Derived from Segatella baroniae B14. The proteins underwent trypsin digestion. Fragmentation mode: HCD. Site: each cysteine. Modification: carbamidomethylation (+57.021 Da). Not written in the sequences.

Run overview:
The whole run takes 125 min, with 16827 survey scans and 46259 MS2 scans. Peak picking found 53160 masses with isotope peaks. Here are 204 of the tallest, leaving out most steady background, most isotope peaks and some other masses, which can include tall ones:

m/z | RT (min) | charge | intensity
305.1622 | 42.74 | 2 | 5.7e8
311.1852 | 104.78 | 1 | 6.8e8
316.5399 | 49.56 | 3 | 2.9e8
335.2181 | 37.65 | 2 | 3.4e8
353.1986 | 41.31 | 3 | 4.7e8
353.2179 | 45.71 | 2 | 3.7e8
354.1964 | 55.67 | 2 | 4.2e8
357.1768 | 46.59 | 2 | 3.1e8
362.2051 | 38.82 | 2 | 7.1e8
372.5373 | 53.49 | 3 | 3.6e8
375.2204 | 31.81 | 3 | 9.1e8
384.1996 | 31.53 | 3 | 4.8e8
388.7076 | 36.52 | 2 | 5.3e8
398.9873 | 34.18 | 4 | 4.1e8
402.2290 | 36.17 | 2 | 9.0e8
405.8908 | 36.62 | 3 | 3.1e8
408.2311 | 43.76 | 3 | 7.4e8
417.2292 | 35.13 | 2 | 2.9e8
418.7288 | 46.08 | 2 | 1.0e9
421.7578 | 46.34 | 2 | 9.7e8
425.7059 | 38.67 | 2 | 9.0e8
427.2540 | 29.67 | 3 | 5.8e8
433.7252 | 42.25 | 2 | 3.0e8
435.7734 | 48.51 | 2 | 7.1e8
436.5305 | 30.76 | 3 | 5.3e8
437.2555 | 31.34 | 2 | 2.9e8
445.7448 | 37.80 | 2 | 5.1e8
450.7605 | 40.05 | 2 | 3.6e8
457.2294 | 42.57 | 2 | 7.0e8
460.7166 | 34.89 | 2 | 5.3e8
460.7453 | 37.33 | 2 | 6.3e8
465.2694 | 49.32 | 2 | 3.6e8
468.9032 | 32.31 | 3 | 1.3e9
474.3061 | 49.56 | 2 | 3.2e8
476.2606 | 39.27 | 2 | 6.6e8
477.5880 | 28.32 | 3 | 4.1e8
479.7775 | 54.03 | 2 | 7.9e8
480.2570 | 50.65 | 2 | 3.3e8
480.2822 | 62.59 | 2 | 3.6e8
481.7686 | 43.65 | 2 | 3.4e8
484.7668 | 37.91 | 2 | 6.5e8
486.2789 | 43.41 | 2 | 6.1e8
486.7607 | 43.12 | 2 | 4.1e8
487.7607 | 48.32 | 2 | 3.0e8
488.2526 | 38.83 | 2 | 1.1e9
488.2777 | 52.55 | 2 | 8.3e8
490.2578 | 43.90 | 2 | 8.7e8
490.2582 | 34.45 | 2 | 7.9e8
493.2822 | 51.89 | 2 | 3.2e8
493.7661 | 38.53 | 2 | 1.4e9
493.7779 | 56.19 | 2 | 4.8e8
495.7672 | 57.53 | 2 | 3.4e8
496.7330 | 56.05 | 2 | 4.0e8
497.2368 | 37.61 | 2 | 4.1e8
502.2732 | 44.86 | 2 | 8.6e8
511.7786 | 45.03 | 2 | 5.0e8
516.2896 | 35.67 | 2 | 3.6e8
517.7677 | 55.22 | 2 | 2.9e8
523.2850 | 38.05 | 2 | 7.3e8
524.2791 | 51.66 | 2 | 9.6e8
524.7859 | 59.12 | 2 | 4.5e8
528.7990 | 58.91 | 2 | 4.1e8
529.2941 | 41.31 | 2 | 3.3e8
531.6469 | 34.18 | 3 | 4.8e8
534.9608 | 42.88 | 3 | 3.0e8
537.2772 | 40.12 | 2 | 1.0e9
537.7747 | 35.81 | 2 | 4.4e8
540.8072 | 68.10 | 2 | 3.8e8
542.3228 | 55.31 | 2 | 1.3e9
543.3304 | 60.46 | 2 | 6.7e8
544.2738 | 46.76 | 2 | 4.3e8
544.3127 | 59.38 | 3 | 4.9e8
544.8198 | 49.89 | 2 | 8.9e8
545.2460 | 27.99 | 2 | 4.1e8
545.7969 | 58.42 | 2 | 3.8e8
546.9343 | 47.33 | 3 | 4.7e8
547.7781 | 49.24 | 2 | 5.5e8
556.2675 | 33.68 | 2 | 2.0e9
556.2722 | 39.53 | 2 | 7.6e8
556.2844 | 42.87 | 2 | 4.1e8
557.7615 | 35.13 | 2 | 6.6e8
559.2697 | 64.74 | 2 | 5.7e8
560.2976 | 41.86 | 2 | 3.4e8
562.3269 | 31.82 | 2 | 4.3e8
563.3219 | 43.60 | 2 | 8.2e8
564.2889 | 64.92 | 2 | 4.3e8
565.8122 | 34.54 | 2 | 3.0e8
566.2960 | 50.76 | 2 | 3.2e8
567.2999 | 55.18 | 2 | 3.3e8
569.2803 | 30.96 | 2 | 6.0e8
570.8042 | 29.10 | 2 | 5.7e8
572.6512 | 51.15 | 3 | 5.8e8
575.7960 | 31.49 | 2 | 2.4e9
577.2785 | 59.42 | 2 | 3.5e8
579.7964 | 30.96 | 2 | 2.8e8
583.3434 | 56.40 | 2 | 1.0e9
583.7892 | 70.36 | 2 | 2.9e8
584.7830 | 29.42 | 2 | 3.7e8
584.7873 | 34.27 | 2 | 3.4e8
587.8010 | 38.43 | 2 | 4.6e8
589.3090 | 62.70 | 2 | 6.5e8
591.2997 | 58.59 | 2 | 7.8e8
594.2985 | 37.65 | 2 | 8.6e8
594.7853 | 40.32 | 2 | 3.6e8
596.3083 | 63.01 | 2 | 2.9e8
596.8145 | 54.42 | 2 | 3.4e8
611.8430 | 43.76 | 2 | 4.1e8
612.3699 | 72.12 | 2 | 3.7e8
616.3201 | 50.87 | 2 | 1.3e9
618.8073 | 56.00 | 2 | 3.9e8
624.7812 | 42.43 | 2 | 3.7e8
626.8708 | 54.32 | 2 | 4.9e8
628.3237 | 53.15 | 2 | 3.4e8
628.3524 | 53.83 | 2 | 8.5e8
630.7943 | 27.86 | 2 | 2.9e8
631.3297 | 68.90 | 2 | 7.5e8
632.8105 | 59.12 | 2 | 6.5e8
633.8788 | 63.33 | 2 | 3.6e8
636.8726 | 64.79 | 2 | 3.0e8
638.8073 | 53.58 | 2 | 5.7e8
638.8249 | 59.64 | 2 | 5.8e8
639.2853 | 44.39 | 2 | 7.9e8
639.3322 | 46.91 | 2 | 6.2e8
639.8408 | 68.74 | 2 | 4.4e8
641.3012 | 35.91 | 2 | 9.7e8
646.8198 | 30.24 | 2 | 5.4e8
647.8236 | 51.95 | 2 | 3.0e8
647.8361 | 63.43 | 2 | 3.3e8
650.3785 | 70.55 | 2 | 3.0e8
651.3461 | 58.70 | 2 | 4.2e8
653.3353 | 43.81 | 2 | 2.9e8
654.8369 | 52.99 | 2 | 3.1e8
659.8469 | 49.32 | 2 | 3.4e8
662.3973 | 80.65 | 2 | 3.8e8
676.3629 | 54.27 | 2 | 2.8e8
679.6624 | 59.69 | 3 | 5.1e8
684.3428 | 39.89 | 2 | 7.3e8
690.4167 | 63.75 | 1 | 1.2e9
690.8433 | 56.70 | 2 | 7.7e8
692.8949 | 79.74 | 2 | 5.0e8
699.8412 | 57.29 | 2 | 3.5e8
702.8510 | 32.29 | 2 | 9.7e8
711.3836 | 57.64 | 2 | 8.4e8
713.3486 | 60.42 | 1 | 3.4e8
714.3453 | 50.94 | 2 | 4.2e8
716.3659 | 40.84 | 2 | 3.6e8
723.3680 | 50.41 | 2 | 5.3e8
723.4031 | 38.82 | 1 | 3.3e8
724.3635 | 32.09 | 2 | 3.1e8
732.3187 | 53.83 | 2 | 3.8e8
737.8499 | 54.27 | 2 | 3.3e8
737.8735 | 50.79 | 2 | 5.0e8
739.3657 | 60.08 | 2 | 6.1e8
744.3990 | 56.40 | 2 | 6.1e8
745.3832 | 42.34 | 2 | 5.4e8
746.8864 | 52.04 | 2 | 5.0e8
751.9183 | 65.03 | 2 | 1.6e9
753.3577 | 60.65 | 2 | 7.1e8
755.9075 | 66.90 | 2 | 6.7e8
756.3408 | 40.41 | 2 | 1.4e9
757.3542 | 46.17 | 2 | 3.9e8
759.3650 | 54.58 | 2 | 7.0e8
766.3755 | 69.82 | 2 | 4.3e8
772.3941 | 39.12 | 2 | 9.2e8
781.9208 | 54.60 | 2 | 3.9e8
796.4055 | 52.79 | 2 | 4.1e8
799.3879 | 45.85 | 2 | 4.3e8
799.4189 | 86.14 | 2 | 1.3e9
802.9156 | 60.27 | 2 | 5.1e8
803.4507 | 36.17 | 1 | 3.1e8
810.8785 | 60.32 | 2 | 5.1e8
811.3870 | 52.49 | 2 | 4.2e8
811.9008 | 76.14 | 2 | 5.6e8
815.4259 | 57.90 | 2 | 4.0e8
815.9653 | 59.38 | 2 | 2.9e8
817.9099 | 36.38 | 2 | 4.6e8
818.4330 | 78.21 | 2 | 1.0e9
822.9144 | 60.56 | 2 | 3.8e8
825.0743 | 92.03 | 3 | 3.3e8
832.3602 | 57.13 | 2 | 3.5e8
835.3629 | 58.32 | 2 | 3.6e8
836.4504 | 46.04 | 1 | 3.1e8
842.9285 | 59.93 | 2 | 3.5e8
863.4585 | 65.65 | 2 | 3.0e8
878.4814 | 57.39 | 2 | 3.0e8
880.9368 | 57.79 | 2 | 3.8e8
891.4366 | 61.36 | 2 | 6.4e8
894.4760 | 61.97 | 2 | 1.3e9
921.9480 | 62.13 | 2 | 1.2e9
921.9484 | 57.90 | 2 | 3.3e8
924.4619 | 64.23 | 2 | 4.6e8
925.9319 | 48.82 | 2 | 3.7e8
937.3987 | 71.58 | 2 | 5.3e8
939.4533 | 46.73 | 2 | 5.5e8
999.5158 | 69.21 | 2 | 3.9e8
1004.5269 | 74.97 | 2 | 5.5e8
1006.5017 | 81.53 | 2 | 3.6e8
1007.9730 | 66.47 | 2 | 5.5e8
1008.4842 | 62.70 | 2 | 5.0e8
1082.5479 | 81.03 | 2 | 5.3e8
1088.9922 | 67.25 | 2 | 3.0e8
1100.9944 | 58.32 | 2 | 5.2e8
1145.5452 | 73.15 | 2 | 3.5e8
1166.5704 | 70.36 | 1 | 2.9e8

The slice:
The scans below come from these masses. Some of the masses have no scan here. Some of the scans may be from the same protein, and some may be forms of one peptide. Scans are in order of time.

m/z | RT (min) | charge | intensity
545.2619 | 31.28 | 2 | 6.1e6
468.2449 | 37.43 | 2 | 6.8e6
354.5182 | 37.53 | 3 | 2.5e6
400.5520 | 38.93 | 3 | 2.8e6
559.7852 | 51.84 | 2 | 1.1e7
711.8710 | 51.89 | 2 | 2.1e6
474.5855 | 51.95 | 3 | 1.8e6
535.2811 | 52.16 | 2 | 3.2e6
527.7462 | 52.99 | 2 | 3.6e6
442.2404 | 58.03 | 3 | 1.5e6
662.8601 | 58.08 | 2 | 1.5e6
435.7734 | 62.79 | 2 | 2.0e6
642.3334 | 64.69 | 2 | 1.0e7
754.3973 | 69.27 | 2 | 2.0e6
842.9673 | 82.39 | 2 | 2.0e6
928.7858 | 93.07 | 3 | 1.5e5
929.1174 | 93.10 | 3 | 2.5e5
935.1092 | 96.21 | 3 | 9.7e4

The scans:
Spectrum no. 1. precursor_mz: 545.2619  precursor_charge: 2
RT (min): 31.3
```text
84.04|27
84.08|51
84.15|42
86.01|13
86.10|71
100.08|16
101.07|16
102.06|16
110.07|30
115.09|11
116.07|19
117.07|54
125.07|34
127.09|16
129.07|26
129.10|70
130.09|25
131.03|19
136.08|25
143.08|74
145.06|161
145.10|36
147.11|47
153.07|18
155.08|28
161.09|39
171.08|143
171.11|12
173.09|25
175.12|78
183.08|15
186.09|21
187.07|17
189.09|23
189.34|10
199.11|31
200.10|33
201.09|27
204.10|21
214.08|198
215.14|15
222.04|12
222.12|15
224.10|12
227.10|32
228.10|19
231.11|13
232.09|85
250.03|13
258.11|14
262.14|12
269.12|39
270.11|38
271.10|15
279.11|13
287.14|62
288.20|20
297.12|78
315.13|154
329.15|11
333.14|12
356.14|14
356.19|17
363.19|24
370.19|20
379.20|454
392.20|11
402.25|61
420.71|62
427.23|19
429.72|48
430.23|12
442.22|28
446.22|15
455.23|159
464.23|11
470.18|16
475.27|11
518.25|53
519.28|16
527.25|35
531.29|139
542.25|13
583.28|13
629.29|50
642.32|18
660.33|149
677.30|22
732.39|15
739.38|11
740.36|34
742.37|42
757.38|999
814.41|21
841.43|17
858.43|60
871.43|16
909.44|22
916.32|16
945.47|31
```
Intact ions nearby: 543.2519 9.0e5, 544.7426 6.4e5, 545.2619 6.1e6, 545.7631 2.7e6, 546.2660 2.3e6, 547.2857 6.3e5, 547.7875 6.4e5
Identified fragments:
| m/z | ion |
|---|---|
| 175.12 | y1 |
| 288.20 | y2 |
| 402.25 | y3 |
| 531.29 | y4 |
| 660.33 | y5 |
| 757.38 | y6 |
| 379.20 | y6²⁺ |
| 858.43 | y7 |
| 429.72 | y7²⁺ |
| 945.47 | y8 |
| 145.06 | b2 |
| 232.09 | b3 |
| 333.14 | b4 |
| 642.32 | y5-H2O |
| 739.38 | y6-H2O |
| 740.36 | y6-NH3 |
| 370.19 | y6-H2O²⁺ |
| 420.71 | y7-H2O²⁺ |
| 464.23 | y8-H2O²⁺ |
| 214.08 | b3-H2O |
| 315.13 | b4-H2O |
| 117.07 | a2 |
| 204.10 | a3 |
| 161.09 | internal ST-CO |
| 171.08 | internal ST-H2O |
| 171.11 | internal TP-CO |
| 189.09 | internal ST |
| 199.11 | internal TP |
| 227.10 | internal PE |
| 356.14 | internal PEE |
| 470.18 | internal PEEN |
| 583.28 | internal PEENL |
| 84.04 | immonium E-H2O |
| 86.10 | immonium L/I |
| 102.06 | immonium E |
Putative peptide: SGSTPEENLR
Conf.: 0.99
Other possibilities: n/a
From: Glutamate--ammonia ligase (glnA, D8DW00, Segatella baroniae)

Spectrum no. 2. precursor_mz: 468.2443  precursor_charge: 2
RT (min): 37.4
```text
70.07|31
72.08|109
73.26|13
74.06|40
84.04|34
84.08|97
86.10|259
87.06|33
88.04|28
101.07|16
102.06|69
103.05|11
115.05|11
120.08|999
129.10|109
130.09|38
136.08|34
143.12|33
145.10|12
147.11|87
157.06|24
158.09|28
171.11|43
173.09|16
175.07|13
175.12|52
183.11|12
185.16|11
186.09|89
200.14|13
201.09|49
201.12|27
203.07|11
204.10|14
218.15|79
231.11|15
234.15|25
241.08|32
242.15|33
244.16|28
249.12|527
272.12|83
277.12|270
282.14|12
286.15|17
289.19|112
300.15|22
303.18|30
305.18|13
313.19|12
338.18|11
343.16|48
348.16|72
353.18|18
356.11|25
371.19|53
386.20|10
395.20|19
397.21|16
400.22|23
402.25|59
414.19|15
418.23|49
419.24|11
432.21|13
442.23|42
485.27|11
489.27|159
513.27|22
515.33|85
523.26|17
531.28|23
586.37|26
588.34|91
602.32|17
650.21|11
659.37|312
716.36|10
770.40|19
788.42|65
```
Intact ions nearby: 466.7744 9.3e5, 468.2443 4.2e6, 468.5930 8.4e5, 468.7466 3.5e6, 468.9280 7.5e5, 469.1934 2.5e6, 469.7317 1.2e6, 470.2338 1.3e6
Identified fragments:
| m/z | ion |
|---|---|
| 147.11 | y1 |
| 218.15 | y2 |
| 289.19 | y3 |
| 418.23 | y4 |
| 489.27 | y5 |
| 588.34 | y6 |
| 659.37 | y7 |
| 788.42 | y8 |
| 277.12 | b2 |
| 348.16 | b3 |
| 129.10 | y1-H2O |
| 130.09 | y1-NH3 |
| 200.14 | y2-H2O |
| 201.12 | y2-NH3 |
| 400.22 | y4-H2O |
| 770.40 | y8-H2O |
| 249.12 | a2 |
| 143.12 | internal AV-CO |
| 171.11 | internal AV |
| 173.09 | internal EA-CO |
| 201.09 | internal EA |
| 242.15 | internal AVA |
| 272.12 | internal AEA |
| 282.14 | internal EAV-H2O |
| 300.15 | internal EAV |
| 343.16 | internal AEAA |
| 371.19 | internal EAVA |
| 72.08 | immonium V |
| 84.04 | immonium E-H2O |
| 84.08 | immonium K-NH3 |
| 102.06 | immonium E |
| 120.08 | immonium F |
Putative peptide: FEAVAEAAK
Conf.: 0.99
Other possibilities: n/a
From: Glutamate--ammonia ligase (glnA, D8DW00, Segatella baroniae)

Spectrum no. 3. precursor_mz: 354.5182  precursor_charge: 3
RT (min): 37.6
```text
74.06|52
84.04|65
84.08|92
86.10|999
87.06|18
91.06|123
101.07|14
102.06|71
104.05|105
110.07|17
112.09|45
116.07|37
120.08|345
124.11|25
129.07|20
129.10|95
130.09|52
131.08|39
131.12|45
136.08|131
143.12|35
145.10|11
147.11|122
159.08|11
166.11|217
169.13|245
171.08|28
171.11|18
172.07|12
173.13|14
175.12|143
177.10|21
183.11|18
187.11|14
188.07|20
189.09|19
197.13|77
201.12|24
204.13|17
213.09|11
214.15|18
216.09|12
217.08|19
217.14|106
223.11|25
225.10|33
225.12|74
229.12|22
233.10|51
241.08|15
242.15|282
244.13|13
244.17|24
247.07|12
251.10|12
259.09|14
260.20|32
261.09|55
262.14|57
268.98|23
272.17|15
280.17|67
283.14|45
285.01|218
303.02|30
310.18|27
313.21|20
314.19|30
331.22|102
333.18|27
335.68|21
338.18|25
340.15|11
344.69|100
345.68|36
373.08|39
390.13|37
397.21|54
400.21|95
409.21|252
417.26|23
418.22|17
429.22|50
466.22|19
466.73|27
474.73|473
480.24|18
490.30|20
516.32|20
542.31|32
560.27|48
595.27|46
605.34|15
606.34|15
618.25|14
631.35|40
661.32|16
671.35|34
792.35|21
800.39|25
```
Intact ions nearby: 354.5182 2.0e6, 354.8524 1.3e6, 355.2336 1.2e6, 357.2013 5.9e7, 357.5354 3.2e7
Identified fragments: nothing assigned
Putative peptide: no confident match

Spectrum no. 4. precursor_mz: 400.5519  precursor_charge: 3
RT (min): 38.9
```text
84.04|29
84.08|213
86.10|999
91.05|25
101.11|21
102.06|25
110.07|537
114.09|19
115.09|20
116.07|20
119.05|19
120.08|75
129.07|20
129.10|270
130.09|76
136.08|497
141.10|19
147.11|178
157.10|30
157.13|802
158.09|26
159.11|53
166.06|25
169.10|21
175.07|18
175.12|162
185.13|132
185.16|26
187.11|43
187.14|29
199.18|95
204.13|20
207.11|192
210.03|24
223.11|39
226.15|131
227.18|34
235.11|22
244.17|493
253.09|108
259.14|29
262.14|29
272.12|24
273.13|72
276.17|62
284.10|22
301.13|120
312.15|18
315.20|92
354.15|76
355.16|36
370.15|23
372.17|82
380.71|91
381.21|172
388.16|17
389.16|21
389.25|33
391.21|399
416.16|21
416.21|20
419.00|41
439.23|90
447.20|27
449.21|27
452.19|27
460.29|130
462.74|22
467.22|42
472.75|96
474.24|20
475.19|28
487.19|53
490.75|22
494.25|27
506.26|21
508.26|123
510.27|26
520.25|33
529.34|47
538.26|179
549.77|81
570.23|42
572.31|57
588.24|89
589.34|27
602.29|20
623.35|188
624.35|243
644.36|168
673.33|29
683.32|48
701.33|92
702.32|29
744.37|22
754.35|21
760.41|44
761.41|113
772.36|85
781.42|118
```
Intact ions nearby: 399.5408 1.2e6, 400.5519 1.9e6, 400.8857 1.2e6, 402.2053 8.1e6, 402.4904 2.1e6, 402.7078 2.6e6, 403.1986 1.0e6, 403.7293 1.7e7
Identified fragments:
| m/z | ion |
|---|---|
| 147.11 | y1 |
| 244.17 | y2 |
| 315.20 | y3 |
| 529.34 | y5 |
| 644.36 | y6 |
| 781.42 | y7 |
| 391.21 | y7²⁺ |
| 472.75 | y8²⁺ |
| 508.26 | y9²⁺ |
| 185.13 | b2 |
| 772.36 | b7 |
| 129.10 | y1-H2O |
| 130.09 | y1-NH3 |
| 226.15 | y2-H2O |
| 754.35 | b7-H2O |
| 157.13 | a2 |
| 744.37 | a7 |
| 141.10 | internal AP-CO |
| 169.10 | internal AP |
| 207.11 | internal AY-CO |
| 235.11 | internal AY |
| 253.09 | internal HD |
| 273.13 | internal YH-CO |
| 301.13 | internal YH |
| 372.17 | internal AYH |
| 416.16 | internal YHD |
| 467.22 | internal HDTI |
| 487.19 | internal AYHD |
| 84.08 | immonium K-NH3 |
| 86.10 | immonium L/I |
| 101.11 | immonium K |
| 110.07 | immonium H |
| 136.08 | immonium Y |
Putative peptide: AIAYHDTIAPK
Conf.: 0.99
Other possibilities: n/a
From: Glutamate--ammonia ligase (glnA, D8DW00, Segatella baroniae)

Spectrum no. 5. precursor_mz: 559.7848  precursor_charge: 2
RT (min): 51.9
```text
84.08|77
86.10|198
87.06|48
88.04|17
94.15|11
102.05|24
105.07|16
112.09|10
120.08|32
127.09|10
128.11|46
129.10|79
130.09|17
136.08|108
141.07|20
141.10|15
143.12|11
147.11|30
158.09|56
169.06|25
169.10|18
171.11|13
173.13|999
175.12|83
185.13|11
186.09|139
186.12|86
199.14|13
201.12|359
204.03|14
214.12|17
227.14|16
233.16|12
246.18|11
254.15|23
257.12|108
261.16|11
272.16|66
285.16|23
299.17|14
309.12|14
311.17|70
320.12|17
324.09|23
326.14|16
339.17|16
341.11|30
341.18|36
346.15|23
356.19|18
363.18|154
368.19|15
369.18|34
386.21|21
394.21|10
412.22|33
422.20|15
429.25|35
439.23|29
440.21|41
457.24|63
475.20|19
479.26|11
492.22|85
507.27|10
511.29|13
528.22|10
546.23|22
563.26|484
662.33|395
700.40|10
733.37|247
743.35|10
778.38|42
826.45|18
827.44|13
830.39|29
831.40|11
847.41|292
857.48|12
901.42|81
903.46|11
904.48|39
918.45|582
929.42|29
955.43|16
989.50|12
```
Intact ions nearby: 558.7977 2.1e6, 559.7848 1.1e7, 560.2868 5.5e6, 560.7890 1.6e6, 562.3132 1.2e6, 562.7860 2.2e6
Identified fragments:
| m/z | ion |
|---|---|
| 175.12 | y1 |
| 363.18 | y3 |
| 492.22 | y4 |
| 563.26 | y5 |
| 662.33 | y6 |
| 733.37 | y7 |
| 847.41 | y8 |
| 918.45 | y9 |
| 201.12 | b2 |
| 272.16 | b3 |
| 386.21 | b4 |
| 457.24 | b5 |
| 158.09 | y1-NH3 |
| 346.15 | y3-NH3 |
| 475.20 | y4-NH3 |
| 546.23 | y5-NH3 |
| 830.39 | y8-NH3 |
| 901.42 | y9-NH3 |
| 507.27 | y10-H2O²⁺ |
| 254.15 | b3-H2O |
| 368.19 | b4-H2O |
| 369.18 | b4-NH3 |
| 439.23 | b5-H2O |
| 440.21 | b5-NH3 |
| 173.13 | a2 |
| 429.25 | a5 |
| 143.12 | internal AV-CO |
| 171.11 | internal AV |
| 185.13 | internal IA |
| 186.09 | internal AN |
| 257.12 | internal ANA |
| 285.16 | internal NAV |
| 299.17 | internal IAN |
| 356.19 | internal ANAV |
| 86.10 | immonium L/I |
| 87.06 | immonium N |
| 112.09 | immonium R-NH3 |
Putative peptide: SIANAVAEGMR
Conf.: 0.99
Other possibilities: n/a
From: Glutamate--ammonia ligase (glnA, D8DW00, Segatella baroniae)

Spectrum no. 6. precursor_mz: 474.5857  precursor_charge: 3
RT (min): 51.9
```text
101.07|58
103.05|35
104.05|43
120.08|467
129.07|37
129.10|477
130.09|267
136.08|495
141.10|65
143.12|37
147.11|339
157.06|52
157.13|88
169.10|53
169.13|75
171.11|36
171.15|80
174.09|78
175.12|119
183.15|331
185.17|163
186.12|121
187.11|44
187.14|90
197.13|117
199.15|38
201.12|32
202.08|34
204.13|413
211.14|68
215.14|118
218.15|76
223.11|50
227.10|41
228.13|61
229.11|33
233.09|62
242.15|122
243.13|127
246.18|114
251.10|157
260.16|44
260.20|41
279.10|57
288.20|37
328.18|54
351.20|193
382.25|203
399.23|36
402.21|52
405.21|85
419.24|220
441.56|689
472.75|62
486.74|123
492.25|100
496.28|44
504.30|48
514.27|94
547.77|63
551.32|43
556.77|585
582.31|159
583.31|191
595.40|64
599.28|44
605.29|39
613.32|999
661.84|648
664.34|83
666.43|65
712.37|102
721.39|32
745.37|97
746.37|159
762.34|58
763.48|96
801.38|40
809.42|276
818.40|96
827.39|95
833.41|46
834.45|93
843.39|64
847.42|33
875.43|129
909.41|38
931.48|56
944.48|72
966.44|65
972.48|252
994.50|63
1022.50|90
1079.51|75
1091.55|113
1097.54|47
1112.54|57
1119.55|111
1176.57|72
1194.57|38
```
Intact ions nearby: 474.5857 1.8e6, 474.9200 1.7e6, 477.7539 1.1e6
Identified fragments:
| m/z | ion |
|---|---|
| 147.11 | y1 |
| 204.13 | y2 |
| 351.20 | y3 |
| 514.27 | y4 |
| 827.39 | y7 |
| 492.25 | y8²⁺ |
| 1112.54 | y9 |
| 556.77 | y9²⁺ |
| 613.32 | y10²⁺ |
| 661.84 | y11²⁺ |
| 441.56 | y11³⁺ |
| 197.13 | b2 |
| 129.10 | y1-H2O |
| 130.09 | y1-NH3 |
| 186.12 | y2-H2O |
| 187.11 | y2-NH3 |
| 547.77 | y9-H2O²⁺ |
| 169.13 | a2 |
| 399.23 | internal IER |
| 120.08 | immonium F |
| 136.08 | immonium Y |
Putative peptide: VPIERPSEYFGK
Conf.: 0.99
Other possibilities: n/a
From: Glutamate--ammonia ligase (glnA, D8DW00, Segatella baroniae)

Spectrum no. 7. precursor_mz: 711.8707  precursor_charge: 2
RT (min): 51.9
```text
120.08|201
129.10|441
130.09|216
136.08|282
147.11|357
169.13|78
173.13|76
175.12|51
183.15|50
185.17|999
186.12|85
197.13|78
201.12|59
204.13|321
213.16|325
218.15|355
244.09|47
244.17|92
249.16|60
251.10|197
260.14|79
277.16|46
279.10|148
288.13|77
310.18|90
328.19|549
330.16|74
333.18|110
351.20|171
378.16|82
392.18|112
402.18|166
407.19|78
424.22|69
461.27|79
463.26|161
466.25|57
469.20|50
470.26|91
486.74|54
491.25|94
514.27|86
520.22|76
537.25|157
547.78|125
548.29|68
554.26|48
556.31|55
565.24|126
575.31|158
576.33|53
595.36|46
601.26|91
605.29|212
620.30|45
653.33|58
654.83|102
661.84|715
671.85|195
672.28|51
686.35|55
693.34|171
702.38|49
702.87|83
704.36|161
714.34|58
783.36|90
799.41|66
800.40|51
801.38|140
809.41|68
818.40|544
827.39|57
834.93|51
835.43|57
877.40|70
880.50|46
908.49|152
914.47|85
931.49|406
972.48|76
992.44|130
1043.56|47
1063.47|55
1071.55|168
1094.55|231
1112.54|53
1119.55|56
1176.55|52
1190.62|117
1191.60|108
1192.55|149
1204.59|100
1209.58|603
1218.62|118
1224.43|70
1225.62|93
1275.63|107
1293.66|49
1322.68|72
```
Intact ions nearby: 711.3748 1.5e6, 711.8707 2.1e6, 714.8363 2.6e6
Identified fragments:
| m/z | ion |
|---|---|
| 147.11 | y1 |
| 204.13 | y2 |
| 351.20 | y3 |
| 514.27 | y4 |
| 827.39 | y7 |
| 1112.54 | y9 |
| 1225.62 | y10 |
| 1322.68 | y11 |
| 661.84 | y11²⁺ |
| 197.13 | b2 |
| 595.36 | b5 |
| 908.49 | b8 |
| 1071.55 | b9 |
| 1218.62 | b10 |
| 1275.63 | b11 |
| 129.10 | y1-H2O |
| 130.09 | y1-NH3 |
| 186.12 | y2-H2O |
| 653.33 | y11-NH3²⁺ |
| 169.13 | a2 |
| 880.50 | a8 |
| 1043.56 | a9 |
| 1190.62 | a10 |
| 702.38 | p-H2O²⁺ |
| 702.87 | p-NH3²⁺ |
| 120.08 | immonium F |
| 136.08 | immonium Y |
Putative peptide: VPIERPSEYFGK with an M+1 precursor
Conf.: 0.90
Other possibilities: n/a
From: Glutamate--ammonia ligase (glnA, D8DW00, Segatella baroniae)

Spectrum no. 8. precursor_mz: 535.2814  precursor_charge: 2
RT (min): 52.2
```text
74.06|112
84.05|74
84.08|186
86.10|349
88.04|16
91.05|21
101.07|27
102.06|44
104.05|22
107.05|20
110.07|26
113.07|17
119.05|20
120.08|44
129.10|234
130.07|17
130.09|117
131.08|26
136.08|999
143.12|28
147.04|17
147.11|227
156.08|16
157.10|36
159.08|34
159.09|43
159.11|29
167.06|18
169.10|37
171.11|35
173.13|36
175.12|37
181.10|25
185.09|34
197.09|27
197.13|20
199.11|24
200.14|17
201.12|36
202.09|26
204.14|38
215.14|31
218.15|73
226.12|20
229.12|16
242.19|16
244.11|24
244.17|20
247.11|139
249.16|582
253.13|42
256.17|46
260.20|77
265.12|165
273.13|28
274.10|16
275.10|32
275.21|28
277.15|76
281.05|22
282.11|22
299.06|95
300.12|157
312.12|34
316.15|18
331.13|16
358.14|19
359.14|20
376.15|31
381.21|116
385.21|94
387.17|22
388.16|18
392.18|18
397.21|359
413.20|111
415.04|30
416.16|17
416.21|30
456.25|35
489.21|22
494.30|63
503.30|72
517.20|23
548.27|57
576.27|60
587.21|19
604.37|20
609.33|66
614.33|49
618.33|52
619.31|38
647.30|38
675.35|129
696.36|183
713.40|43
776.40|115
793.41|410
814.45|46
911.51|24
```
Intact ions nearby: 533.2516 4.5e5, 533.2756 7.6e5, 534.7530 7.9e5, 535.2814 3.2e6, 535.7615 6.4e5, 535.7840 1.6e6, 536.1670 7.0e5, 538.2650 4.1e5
Identified fragments:
| m/z | ion |
|---|---|
| 147.11 | y1 |
| 218.15 | y2 |
| 381.21 | y3 |
| 494.30 | y4 |
| 609.33 | y5 |
| 696.36 | y6 |
| 793.41 | y7 |
| 397.21 | y7²⁺ |
| 277.15 | b2 |
| 576.27 | b5 |
| 129.10 | y1-H2O |
| 130.09 | y1-NH3 |
| 200.14 | y2-H2O |
| 201.12 | y2-NH3 |
| 249.16 | a2 |
| 548.27 | a5 |
| 157.10 | internal PS-CO |
| 185.09 | internal PS |
| 229.12 | internal DI |
| 282.11 | internal PSD-H2O |
| 300.12 | internal PSD |
| 316.15 | internal SDI |
| 392.18 | internal DIY |
| 413.20 | internal LPSD |
| 647.30 | internal PSDIYA |
| 84.08 | immonium K-NH3 |
| 86.10 | immonium L/I |
| 88.04 | immonium D |
| 136.08 | immonium Y |
Putative peptide: YLPSDIYAK
Conf.: 0.99
Other possibilities: n/a
From: Glutamate--ammonia ligase (glnA, D8DW00, Segatella baroniae)
Likely interfering peptide: EYTGDGWIK (2+, m/z 534.75): y2 260.20, y4 503.30, y5 618.33, y6 675.35, y7 776.40

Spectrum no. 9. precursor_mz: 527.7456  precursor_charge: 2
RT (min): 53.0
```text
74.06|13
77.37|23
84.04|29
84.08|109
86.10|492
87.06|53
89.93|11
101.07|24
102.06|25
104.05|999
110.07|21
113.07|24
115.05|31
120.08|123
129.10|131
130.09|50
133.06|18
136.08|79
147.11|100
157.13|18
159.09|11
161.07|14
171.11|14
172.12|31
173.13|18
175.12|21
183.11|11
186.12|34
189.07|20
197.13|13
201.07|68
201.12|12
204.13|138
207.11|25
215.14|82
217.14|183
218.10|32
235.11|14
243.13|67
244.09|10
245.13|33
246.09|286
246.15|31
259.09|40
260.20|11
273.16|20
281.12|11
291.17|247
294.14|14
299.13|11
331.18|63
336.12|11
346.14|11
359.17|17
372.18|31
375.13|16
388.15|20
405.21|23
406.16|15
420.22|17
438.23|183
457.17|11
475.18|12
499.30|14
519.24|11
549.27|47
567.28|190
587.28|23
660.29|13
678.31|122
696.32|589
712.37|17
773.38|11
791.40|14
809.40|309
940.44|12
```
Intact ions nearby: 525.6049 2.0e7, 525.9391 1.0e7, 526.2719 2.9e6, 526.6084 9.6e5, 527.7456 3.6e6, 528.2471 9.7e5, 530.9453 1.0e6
Identified fragments:
| m/z | ion |
|---|---|
| 147.11 | y1 |
| 204.13 | y2 |
| 291.17 | y3 |
| 438.23 | y4 |
| 567.28 | y5 |
| 696.32 | y6 |
| 809.40 | y7 |
| 405.21 | y7²⁺ |
| 940.44 | y8 |
| 115.05 | b2 |
| 246.09 | b3 |
| 359.17 | b4 |
| 129.10 | y1-H2O |
| 130.09 | y1-NH3 |
| 186.12 | y2-H2O |
| 273.16 | y3-H2O |
| 420.22 | y4-H2O |
| 549.27 | y5-H2O |
| 678.31 | y6-H2O |
| 791.40 | y7-H2O |
| 87.06 | a2 |
| 218.10 | a3 |
| 331.18 | a4 |
| 161.07 | internal GM-CO |
| 189.07 | internal GM |
| 207.11 | internal FS-CO |
| 215.14 | internal IE-CO |
| 217.14 | internal MI-CO |
| 235.11 | internal FS |
| 243.13 | internal IE |
| 245.13 | internal MI |
| 259.09 | internal EE |
| 372.18 | internal IEE |
| 406.16 | internal EEF |
| 519.24 | internal IEEF |
| 84.04 | immonium E-H2O |
| 84.08 | immonium K-NH3 |
| 86.10 | immonium L/I |
| 102.06 | immonium E |
| 104.05 | immonium M |
| 120.08 | immonium F |
Putative peptide: GGMIEEFSGK
Conf.: 0.99
Other possibilities: n/a
From: Glutamate--ammonia ligase (glnA, D8DW00, Segatella baroniae)

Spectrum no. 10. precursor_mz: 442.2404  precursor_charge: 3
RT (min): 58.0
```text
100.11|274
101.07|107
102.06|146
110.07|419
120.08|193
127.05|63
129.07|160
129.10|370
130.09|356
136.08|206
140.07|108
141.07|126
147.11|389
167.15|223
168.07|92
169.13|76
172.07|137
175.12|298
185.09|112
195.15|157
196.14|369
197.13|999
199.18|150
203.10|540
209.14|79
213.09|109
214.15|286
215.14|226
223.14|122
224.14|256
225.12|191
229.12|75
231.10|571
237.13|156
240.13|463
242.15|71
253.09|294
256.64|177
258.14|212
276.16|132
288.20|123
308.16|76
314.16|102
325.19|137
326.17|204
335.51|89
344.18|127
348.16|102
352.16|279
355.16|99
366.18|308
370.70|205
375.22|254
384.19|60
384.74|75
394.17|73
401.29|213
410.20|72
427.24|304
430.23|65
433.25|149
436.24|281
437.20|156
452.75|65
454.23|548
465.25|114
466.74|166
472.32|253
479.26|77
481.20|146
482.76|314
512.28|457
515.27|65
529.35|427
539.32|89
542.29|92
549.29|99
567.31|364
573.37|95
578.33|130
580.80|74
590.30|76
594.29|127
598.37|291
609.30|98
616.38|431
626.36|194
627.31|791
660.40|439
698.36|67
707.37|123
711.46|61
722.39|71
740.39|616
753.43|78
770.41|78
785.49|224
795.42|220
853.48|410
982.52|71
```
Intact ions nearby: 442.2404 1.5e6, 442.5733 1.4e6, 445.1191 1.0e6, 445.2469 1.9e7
Identified fragments:
| m/z | ion |
|---|---|
| 147.11 | y1 |
| 276.16 | y2 |
| 375.22 | y3 |
| 512.28 | y4 |
| 256.64 | y4²⁺ |
| 627.31 | y5 |
| 314.16 | y5²⁺ |
| 740.39 | y6 |
| 370.70 | y6²⁺ |
| 853.48 | y7 |
| 427.24 | y7²⁺ |
| 982.52 | y8 |
| 542.29 | y9²⁺ |
| 242.15 | b2 |
| 129.10 | y1-H2O |
| 130.09 | y1-NH3 |
| 258.14 | y2-H2O |
| 609.30 | y5-H2O |
| 722.39 | y6-H2O |
| 482.76 | y8-H2O²⁺ |
| 224.14 | b2-H2O |
| 225.12 | b2-NH3 |
| 325.19 | b3-H2O |
| 326.17 | b3-NH3 |
| 454.23 | b4-H2O |
| 567.31 | b5-H2O |
| 795.42 | b7-H2O |
| 466.74 | b8-H2O²⁺ |
| 580.80 | b10-H2O²⁺ |
| 101.07 | a1 |
| 214.15 | a2 |
| 436.24 | p-H2O³⁺ |
| 344.18 | internal LTE |
| 352.16 | internal DHV |
| 366.18 | internal LDH |
| 479.26 | internal LLDH |
| 481.20 | internal DHVE |
| 102.06 | immonium E |
| 110.07 | immonium H |
Putative peptide: QLTELLDHVEK
Conf.: 0.99
Other possibilities: n/a
From: Glutamate--ammonia ligase (glnA, D8DW00, Segatella baroniae)

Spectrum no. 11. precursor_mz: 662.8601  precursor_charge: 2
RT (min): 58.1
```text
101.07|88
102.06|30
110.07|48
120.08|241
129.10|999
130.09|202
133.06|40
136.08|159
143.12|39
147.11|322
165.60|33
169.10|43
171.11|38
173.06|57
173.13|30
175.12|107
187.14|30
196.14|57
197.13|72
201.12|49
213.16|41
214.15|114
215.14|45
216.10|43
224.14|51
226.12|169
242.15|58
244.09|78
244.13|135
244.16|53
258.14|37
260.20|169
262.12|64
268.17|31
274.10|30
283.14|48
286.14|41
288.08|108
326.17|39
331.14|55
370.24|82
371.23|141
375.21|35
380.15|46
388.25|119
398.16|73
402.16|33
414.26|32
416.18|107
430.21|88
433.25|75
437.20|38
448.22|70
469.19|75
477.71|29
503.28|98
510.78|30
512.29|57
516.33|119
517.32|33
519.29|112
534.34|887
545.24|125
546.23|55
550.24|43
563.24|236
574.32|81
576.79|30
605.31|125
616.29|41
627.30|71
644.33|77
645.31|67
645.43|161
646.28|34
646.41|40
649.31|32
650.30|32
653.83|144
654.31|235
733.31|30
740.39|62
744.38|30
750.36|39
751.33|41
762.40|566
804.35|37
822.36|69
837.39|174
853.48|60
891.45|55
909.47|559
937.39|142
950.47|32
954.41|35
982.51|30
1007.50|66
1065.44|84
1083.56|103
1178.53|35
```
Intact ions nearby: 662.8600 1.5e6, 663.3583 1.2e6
Same neutral mass as scan 10, at another charge and at about the same time. Shared peaks include that scan's b2, y1, y4, y5, y6, y7 and y8.
Identified fragments:
| m/z | ion |
|---|---|
| 147.11 | y1 |
| 512.29 | y4 |
| 627.30 | y5 |
| 740.39 | y6 |
| 853.48 | y7 |
| 982.51 | y8 |
| 1083.56 | y9 |
| 242.15 | b2 |
| 129.10 | y1-H2O |
| 130.09 | y1-NH3 |
| 258.14 | y2-H2O |
| 224.14 | b2-H2O |
| 326.17 | b3-NH3 |
| 101.07 | a1 |
| 214.15 | a2 |
| 102.06 | immonium E |
| 110.07 | immonium H |
Putative peptide: QLTELLDHVEK
Conf.: 0.90
Other possibilities: n/a
From: Glutamate--ammonia ligase (glnA, D8DW00, Segatella baroniae)
Likely interfering peptide: LGFGISTVNSDSK (2+, m/z 662.84): b2 171.11, y5 550.24, y6 649.31, y7 750.36, y8 837.39, y10 1007.50

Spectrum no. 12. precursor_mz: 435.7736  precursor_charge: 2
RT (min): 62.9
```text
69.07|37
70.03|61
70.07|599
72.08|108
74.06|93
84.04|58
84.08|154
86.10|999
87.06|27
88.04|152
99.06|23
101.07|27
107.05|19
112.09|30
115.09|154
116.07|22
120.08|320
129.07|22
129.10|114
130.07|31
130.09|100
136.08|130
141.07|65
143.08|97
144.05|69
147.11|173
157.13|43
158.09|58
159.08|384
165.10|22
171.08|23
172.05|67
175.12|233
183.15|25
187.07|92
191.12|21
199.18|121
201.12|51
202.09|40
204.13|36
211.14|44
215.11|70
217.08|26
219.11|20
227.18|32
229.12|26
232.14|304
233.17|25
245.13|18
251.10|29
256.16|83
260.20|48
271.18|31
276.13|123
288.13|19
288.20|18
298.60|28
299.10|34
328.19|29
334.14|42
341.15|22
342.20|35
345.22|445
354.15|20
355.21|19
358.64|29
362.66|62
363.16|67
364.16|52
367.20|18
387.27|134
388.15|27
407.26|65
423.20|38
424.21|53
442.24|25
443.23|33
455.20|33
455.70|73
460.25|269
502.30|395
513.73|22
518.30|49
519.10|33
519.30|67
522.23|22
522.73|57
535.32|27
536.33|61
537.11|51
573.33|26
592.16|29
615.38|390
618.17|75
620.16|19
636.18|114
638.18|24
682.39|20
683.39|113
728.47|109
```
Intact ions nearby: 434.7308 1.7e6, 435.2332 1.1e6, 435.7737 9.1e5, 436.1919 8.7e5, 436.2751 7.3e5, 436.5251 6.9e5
Identified fragments:
| m/z | ion |
|---|---|
| 175.12 | y1 |
| 288.20 | y2 |
| 387.27 | y3 |
| 502.30 | y4 |
| 615.38 | y5 |
| 728.47 | y6 |
| 143.08 | b2 |
| 256.16 | b3 |
| 158.09 | y1-NH3 |
| 271.18 | y2-NH3 |
| 115.09 | a2 |
| 342.20 | internal IID |
| 72.08 | immonium V |
| 86.10 | immonium L/I |
| 88.04 | immonium D |
| 112.09 | immonium R-NH3 |
Putative peptide: AAIIDVLR
Conf.: 0.99
Other possibilities: n/a
From: Glutamate--ammonia ligase (glnA, D8DW00, Segatella baroniae)
Likely interfering peptide: DAFQFIK (2+, m/z 434.73): y1 147.11, b2 187.07, y2 260.20, b3 334.14, y3 407.26, y4 535.32, y5 682.39

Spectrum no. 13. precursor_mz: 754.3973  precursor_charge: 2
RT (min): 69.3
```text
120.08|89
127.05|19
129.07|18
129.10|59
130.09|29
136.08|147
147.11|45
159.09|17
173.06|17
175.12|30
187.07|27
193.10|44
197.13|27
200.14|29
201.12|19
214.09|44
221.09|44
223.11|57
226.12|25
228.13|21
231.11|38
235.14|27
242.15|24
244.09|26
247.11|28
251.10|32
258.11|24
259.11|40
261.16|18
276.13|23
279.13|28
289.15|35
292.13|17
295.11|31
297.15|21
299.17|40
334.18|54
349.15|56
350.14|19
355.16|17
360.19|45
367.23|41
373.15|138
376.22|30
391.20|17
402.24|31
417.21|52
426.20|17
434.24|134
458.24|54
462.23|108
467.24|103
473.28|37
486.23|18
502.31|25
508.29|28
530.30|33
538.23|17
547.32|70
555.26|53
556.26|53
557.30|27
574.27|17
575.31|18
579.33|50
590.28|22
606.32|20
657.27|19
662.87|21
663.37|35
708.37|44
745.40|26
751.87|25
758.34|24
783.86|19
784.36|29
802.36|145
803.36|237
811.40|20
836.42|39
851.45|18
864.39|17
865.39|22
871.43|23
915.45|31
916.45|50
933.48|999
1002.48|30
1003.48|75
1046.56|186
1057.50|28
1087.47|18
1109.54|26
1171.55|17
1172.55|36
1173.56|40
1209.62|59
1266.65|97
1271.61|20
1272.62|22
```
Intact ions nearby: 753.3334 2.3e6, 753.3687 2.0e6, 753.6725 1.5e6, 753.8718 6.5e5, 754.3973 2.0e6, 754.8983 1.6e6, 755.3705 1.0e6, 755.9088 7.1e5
Identified fragments:
| m/z | ion |
|---|---|
| 175.12 | y1 |
| 508.29 | y4 |
| 579.33 | y5 |
| 708.37 | y6 |
| 836.42 | y7 |
| 933.48 | y8 |
| 467.24 | y8²⁺ |
| 1046.56 | y9 |
| 1209.62 | y10 |
| 1266.65 | y11 |
| 129.07 | b2 |
| 242.15 | b3 |
| 299.17 | b4 |
| 462.23 | b5 |
| 916.45 | y8-NH3 |
| 458.24 | y8-H2O²⁺ |
| 434.24 | a5 |
| 745.40 | p-H2O²⁺ |
| 193.10 | internal GY-CO |
| 221.09 | internal GY |
| 226.12 | internal PQ |
| 228.13 | internal GIG |
| 258.11 | internal QE |
| 334.18 | internal IGY |
| 355.16 | internal PQE |
| 391.20 | internal GIGY |
| 426.20 | internal PQEA |
| 120.08 | immonium F |
| 136.08 | immonium Y |
Putative peptide: AGIGYLPQEASVFR
Conf.: 0.99
Other possibilities: n/a
From: ABC transporter, ATP-binding protein (PBR_2823, D8DZW0, Segatella baroniae)

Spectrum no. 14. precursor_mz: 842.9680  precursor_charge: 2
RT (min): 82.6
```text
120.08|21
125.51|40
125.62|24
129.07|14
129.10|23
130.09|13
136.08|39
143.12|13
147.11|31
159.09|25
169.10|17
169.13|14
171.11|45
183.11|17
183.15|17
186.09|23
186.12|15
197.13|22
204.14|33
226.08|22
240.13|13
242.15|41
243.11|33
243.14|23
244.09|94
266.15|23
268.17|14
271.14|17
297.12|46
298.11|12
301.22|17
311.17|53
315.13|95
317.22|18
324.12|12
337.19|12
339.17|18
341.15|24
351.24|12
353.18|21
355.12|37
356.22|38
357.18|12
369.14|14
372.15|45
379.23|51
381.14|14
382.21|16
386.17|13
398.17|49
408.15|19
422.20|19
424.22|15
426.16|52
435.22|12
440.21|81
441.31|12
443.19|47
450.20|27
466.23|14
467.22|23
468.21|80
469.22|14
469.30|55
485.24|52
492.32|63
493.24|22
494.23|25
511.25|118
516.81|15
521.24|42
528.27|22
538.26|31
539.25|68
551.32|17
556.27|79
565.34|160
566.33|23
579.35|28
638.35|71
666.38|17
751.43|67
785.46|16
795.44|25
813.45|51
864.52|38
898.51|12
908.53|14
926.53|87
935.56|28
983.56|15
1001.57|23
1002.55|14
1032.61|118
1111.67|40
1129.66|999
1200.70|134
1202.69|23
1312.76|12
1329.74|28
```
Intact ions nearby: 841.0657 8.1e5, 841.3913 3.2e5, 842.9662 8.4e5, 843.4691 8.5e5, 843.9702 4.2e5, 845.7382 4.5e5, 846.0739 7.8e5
Identified fragments:
| m/z | ion |
|---|---|
| 147.11 | y1 |
| 204.14 | y2 |
| 317.22 | y3 |
| 551.32 | y5 |
| 638.35 | y6 |
| 751.43 | y7 |
| 864.52 | y8 |
| 935.56 | y9 |
| 1032.61 | y10 |
| 516.81 | y10²⁺ |
| 1129.66 | y11 |
| 565.34 | y11²⁺ |
| 1200.70 | y12 |
| 1329.74 | y13 |
| 171.11 | b2 |
| 242.15 | b3 |
| 485.24 | b5 |
| 556.27 | b6 |
| 129.10 | y1-H2O |
| 130.09 | y1-NH3 |
| 186.12 | y2-H2O |
| 339.17 | b4-NH3 |
| 467.22 | b5-H2O |
| 468.21 | b5-NH3 |
| 538.26 | b6-H2O |
| 539.25 | b6-NH3 |
| 143.12 | a2 |
| 528.27 | a6 |
| 129.07 | internal GA |
| 169.10 | internal AP |
| 186.09 | internal AN |
| 226.08 | internal NE-H2O |
| 243.11 | internal GAN |
| 244.09 | internal NE |
| 266.15 | internal APP |
| 297.12 | internal ANE-H2O |
| 315.13 | internal ANE |
| 337.19 | internal APPA |
| 372.15 | internal GANE |
| 379.23 | internal PPAI |
| 386.17 | internal ANEA |
| 435.22 | internal ISSF |
| 492.32 | internal PPAII |
| 579.35 | internal PPAIIS |
| 120.08 | immonium F |
Putative peptide: LGANEAPPAIISSFLGK
Conf.: 0.99
Other possibilities: n/a
From: Glutamate--ammonia ligase (glnA, D8DW00, Segatella baroniae)

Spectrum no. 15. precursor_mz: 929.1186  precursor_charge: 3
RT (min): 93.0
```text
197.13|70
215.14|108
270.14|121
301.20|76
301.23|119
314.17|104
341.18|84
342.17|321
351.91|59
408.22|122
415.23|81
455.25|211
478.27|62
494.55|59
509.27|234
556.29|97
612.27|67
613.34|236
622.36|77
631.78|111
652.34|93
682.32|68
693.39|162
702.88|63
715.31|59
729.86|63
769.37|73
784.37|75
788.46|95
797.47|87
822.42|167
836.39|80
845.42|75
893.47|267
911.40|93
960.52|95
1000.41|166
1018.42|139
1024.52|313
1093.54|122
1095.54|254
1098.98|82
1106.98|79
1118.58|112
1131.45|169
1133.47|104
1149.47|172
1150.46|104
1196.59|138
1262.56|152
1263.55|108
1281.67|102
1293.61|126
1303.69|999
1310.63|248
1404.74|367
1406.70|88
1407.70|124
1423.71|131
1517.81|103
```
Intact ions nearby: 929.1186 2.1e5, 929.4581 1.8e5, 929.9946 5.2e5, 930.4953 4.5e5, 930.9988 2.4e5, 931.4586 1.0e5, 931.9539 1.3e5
Identified fragments:
| m/z | ion |
|---|---|
| 408.22 | y3 |
| 509.27 | y4 |
| 622.36 | y5 |
| 693.39 | y6 |
| 822.42 | y7 |
| 893.47 | y8 |
| 1024.52 | y9 |
| 1095.54 | y10 |
| 1196.59 | y11 |
| 1310.63 | y12 |
| 1423.71 | y13 |
| 1018.42 | b11 |
| 1149.47 | b12 |
| 1262.56 | b13 |
| 1293.61 | y12-NH3 |
| 1406.70 | y13-NH3 |
| 1000.41 | b11-H2O |
| 1131.45 | b12-H2O |
| 1407.70 | y13-NH3 iso1 |
Putative peptide: AVGSEANCAASMIVLNTAMAEALTNFK with an M+1 precursor
Conf.: 0.99
Other possibilities: n/a
From: Glutamate--ammonia ligase (glnA, D8DW00, Segatella baroniae)

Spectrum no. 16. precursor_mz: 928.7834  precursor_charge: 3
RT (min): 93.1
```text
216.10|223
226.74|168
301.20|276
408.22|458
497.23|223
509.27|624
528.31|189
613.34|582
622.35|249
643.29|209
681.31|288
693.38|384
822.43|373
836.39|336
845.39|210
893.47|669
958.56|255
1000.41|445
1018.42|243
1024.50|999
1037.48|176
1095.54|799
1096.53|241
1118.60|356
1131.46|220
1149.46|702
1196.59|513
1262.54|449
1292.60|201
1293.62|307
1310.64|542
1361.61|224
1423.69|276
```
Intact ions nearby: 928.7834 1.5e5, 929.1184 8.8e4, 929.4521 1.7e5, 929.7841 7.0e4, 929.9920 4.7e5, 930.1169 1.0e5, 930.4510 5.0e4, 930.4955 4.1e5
Identified fragments:
| m/z | ion |
|---|---|
| 408.22 | y3 |
| 509.27 | y4 |
| 622.35 | y5 |
| 693.38 | y6 |
| 822.43 | y7 |
| 893.47 | y8 |
| 1024.50 | y9 |
| 1095.54 | y10 |
| 1196.59 | y11 |
| 1310.64 | y12 |
| 1018.42 | b11 |
| 1149.46 | b12 |
| 1262.54 | b13 |
| 1361.61 | b14 |
| 1292.60 | y12-H2O |
| 1293.62 | y12-NH3 |
| 497.23 | b6-H2O |
| 1000.41 | b11-H2O |
| 1131.46 | b12-H2O |
| 216.10 | internal NT |
Putative peptide: AVGSEANCAASMIVLNTAMAEALTNFK
Conf.: 0.99
Other possibilities: n/a
From: Glutamate--ammonia ligase (glnA, D8DW00, Segatella baroniae)

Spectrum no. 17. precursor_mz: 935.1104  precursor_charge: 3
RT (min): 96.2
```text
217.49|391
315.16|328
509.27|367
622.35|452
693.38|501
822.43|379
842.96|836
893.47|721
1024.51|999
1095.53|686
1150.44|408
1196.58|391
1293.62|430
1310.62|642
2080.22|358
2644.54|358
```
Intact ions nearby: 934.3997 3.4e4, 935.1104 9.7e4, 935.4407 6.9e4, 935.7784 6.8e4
Identified fragments:
| m/z | ion |
|---|---|
| 509.27 | y4 |
| 622.35 | y5 |
| 693.38 | y6 |
| 822.43 | y7 |
| 893.47 | y8 |
| 1024.51 | y9 |
| 1095.53 | y10 |
| 1196.58 | y11 |
| 1310.62 | y12 |
| 315.16 | b4 |
| 1293.62 | y12-NH3 |
Putative peptide: AVGSEAN[Deamidated]CAASM[Oxidation]IVLNTAMAEALTNFK with an M+2 precursor
Conf.: 0.80
Other possibilities: AVGSEANCAASM[Oxidation]IVLNTAMAEALTNFK with an M+3 precursor, probability 0.10
The extra dalton could be deamidation or an isotope peak.
From: Glutamate--ammonia ligase (glnA, D8DW00, Segatella baroniae)

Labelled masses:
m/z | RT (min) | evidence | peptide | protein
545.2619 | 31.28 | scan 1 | SGSTPEENLR | glnA
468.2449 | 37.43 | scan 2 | FEAVAEAAK | glnA
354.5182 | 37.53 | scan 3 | unassigned | -
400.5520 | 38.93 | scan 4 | AIAYHDTIAPK | glnA
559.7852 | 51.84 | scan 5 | SIANAVAEGMR | glnA
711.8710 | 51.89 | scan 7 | VPIERPSEYFGK with an M+1 precursor | glnA
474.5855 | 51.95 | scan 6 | VPIERPSEYFGK | glnA
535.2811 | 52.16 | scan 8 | YLPSDIYAK | glnA
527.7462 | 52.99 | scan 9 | GGMIEEFSGK | glnA
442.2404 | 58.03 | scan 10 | QLTELLDHVEK | glnA
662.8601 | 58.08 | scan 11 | QLTELLDHVEK | glnA
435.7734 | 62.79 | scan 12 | AAIIDVLR | glnA
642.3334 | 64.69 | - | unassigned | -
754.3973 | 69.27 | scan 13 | AGIGYLPQEASVFR | ABC transporter, ATP-binding protein (D8DZW0)
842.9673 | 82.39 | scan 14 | LGANEAPPAIISSFLGK | glnA
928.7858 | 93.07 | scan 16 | AVGSEANCAASMIVLNTAMAEALTNFK | glnA
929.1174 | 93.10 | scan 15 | AVGSEANCAASMIVLNTAMAEALTNFK with an M+1 precursor | glnA
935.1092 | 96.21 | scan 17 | AVGSEAN[Deamidated]CAASM[Oxidation]IVLNTAMAEALTNFK with an M+2 precursor (uncertain) | glnA

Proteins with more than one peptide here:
- Scans 1, 2, 4, 5, 6, 7, 8, 9, 10, 11, 12, 14, 15, 16 and 17: 11 peptides of Glutamate--ammonia ligase (glnA, D8DW00, Segatella baroniae). These scans cover residues 6-14, 22-33, 44-52, 66-76, 112-121, 358-367, 399-426, 475-501, 516-523 and 687-697 of its 729 residues.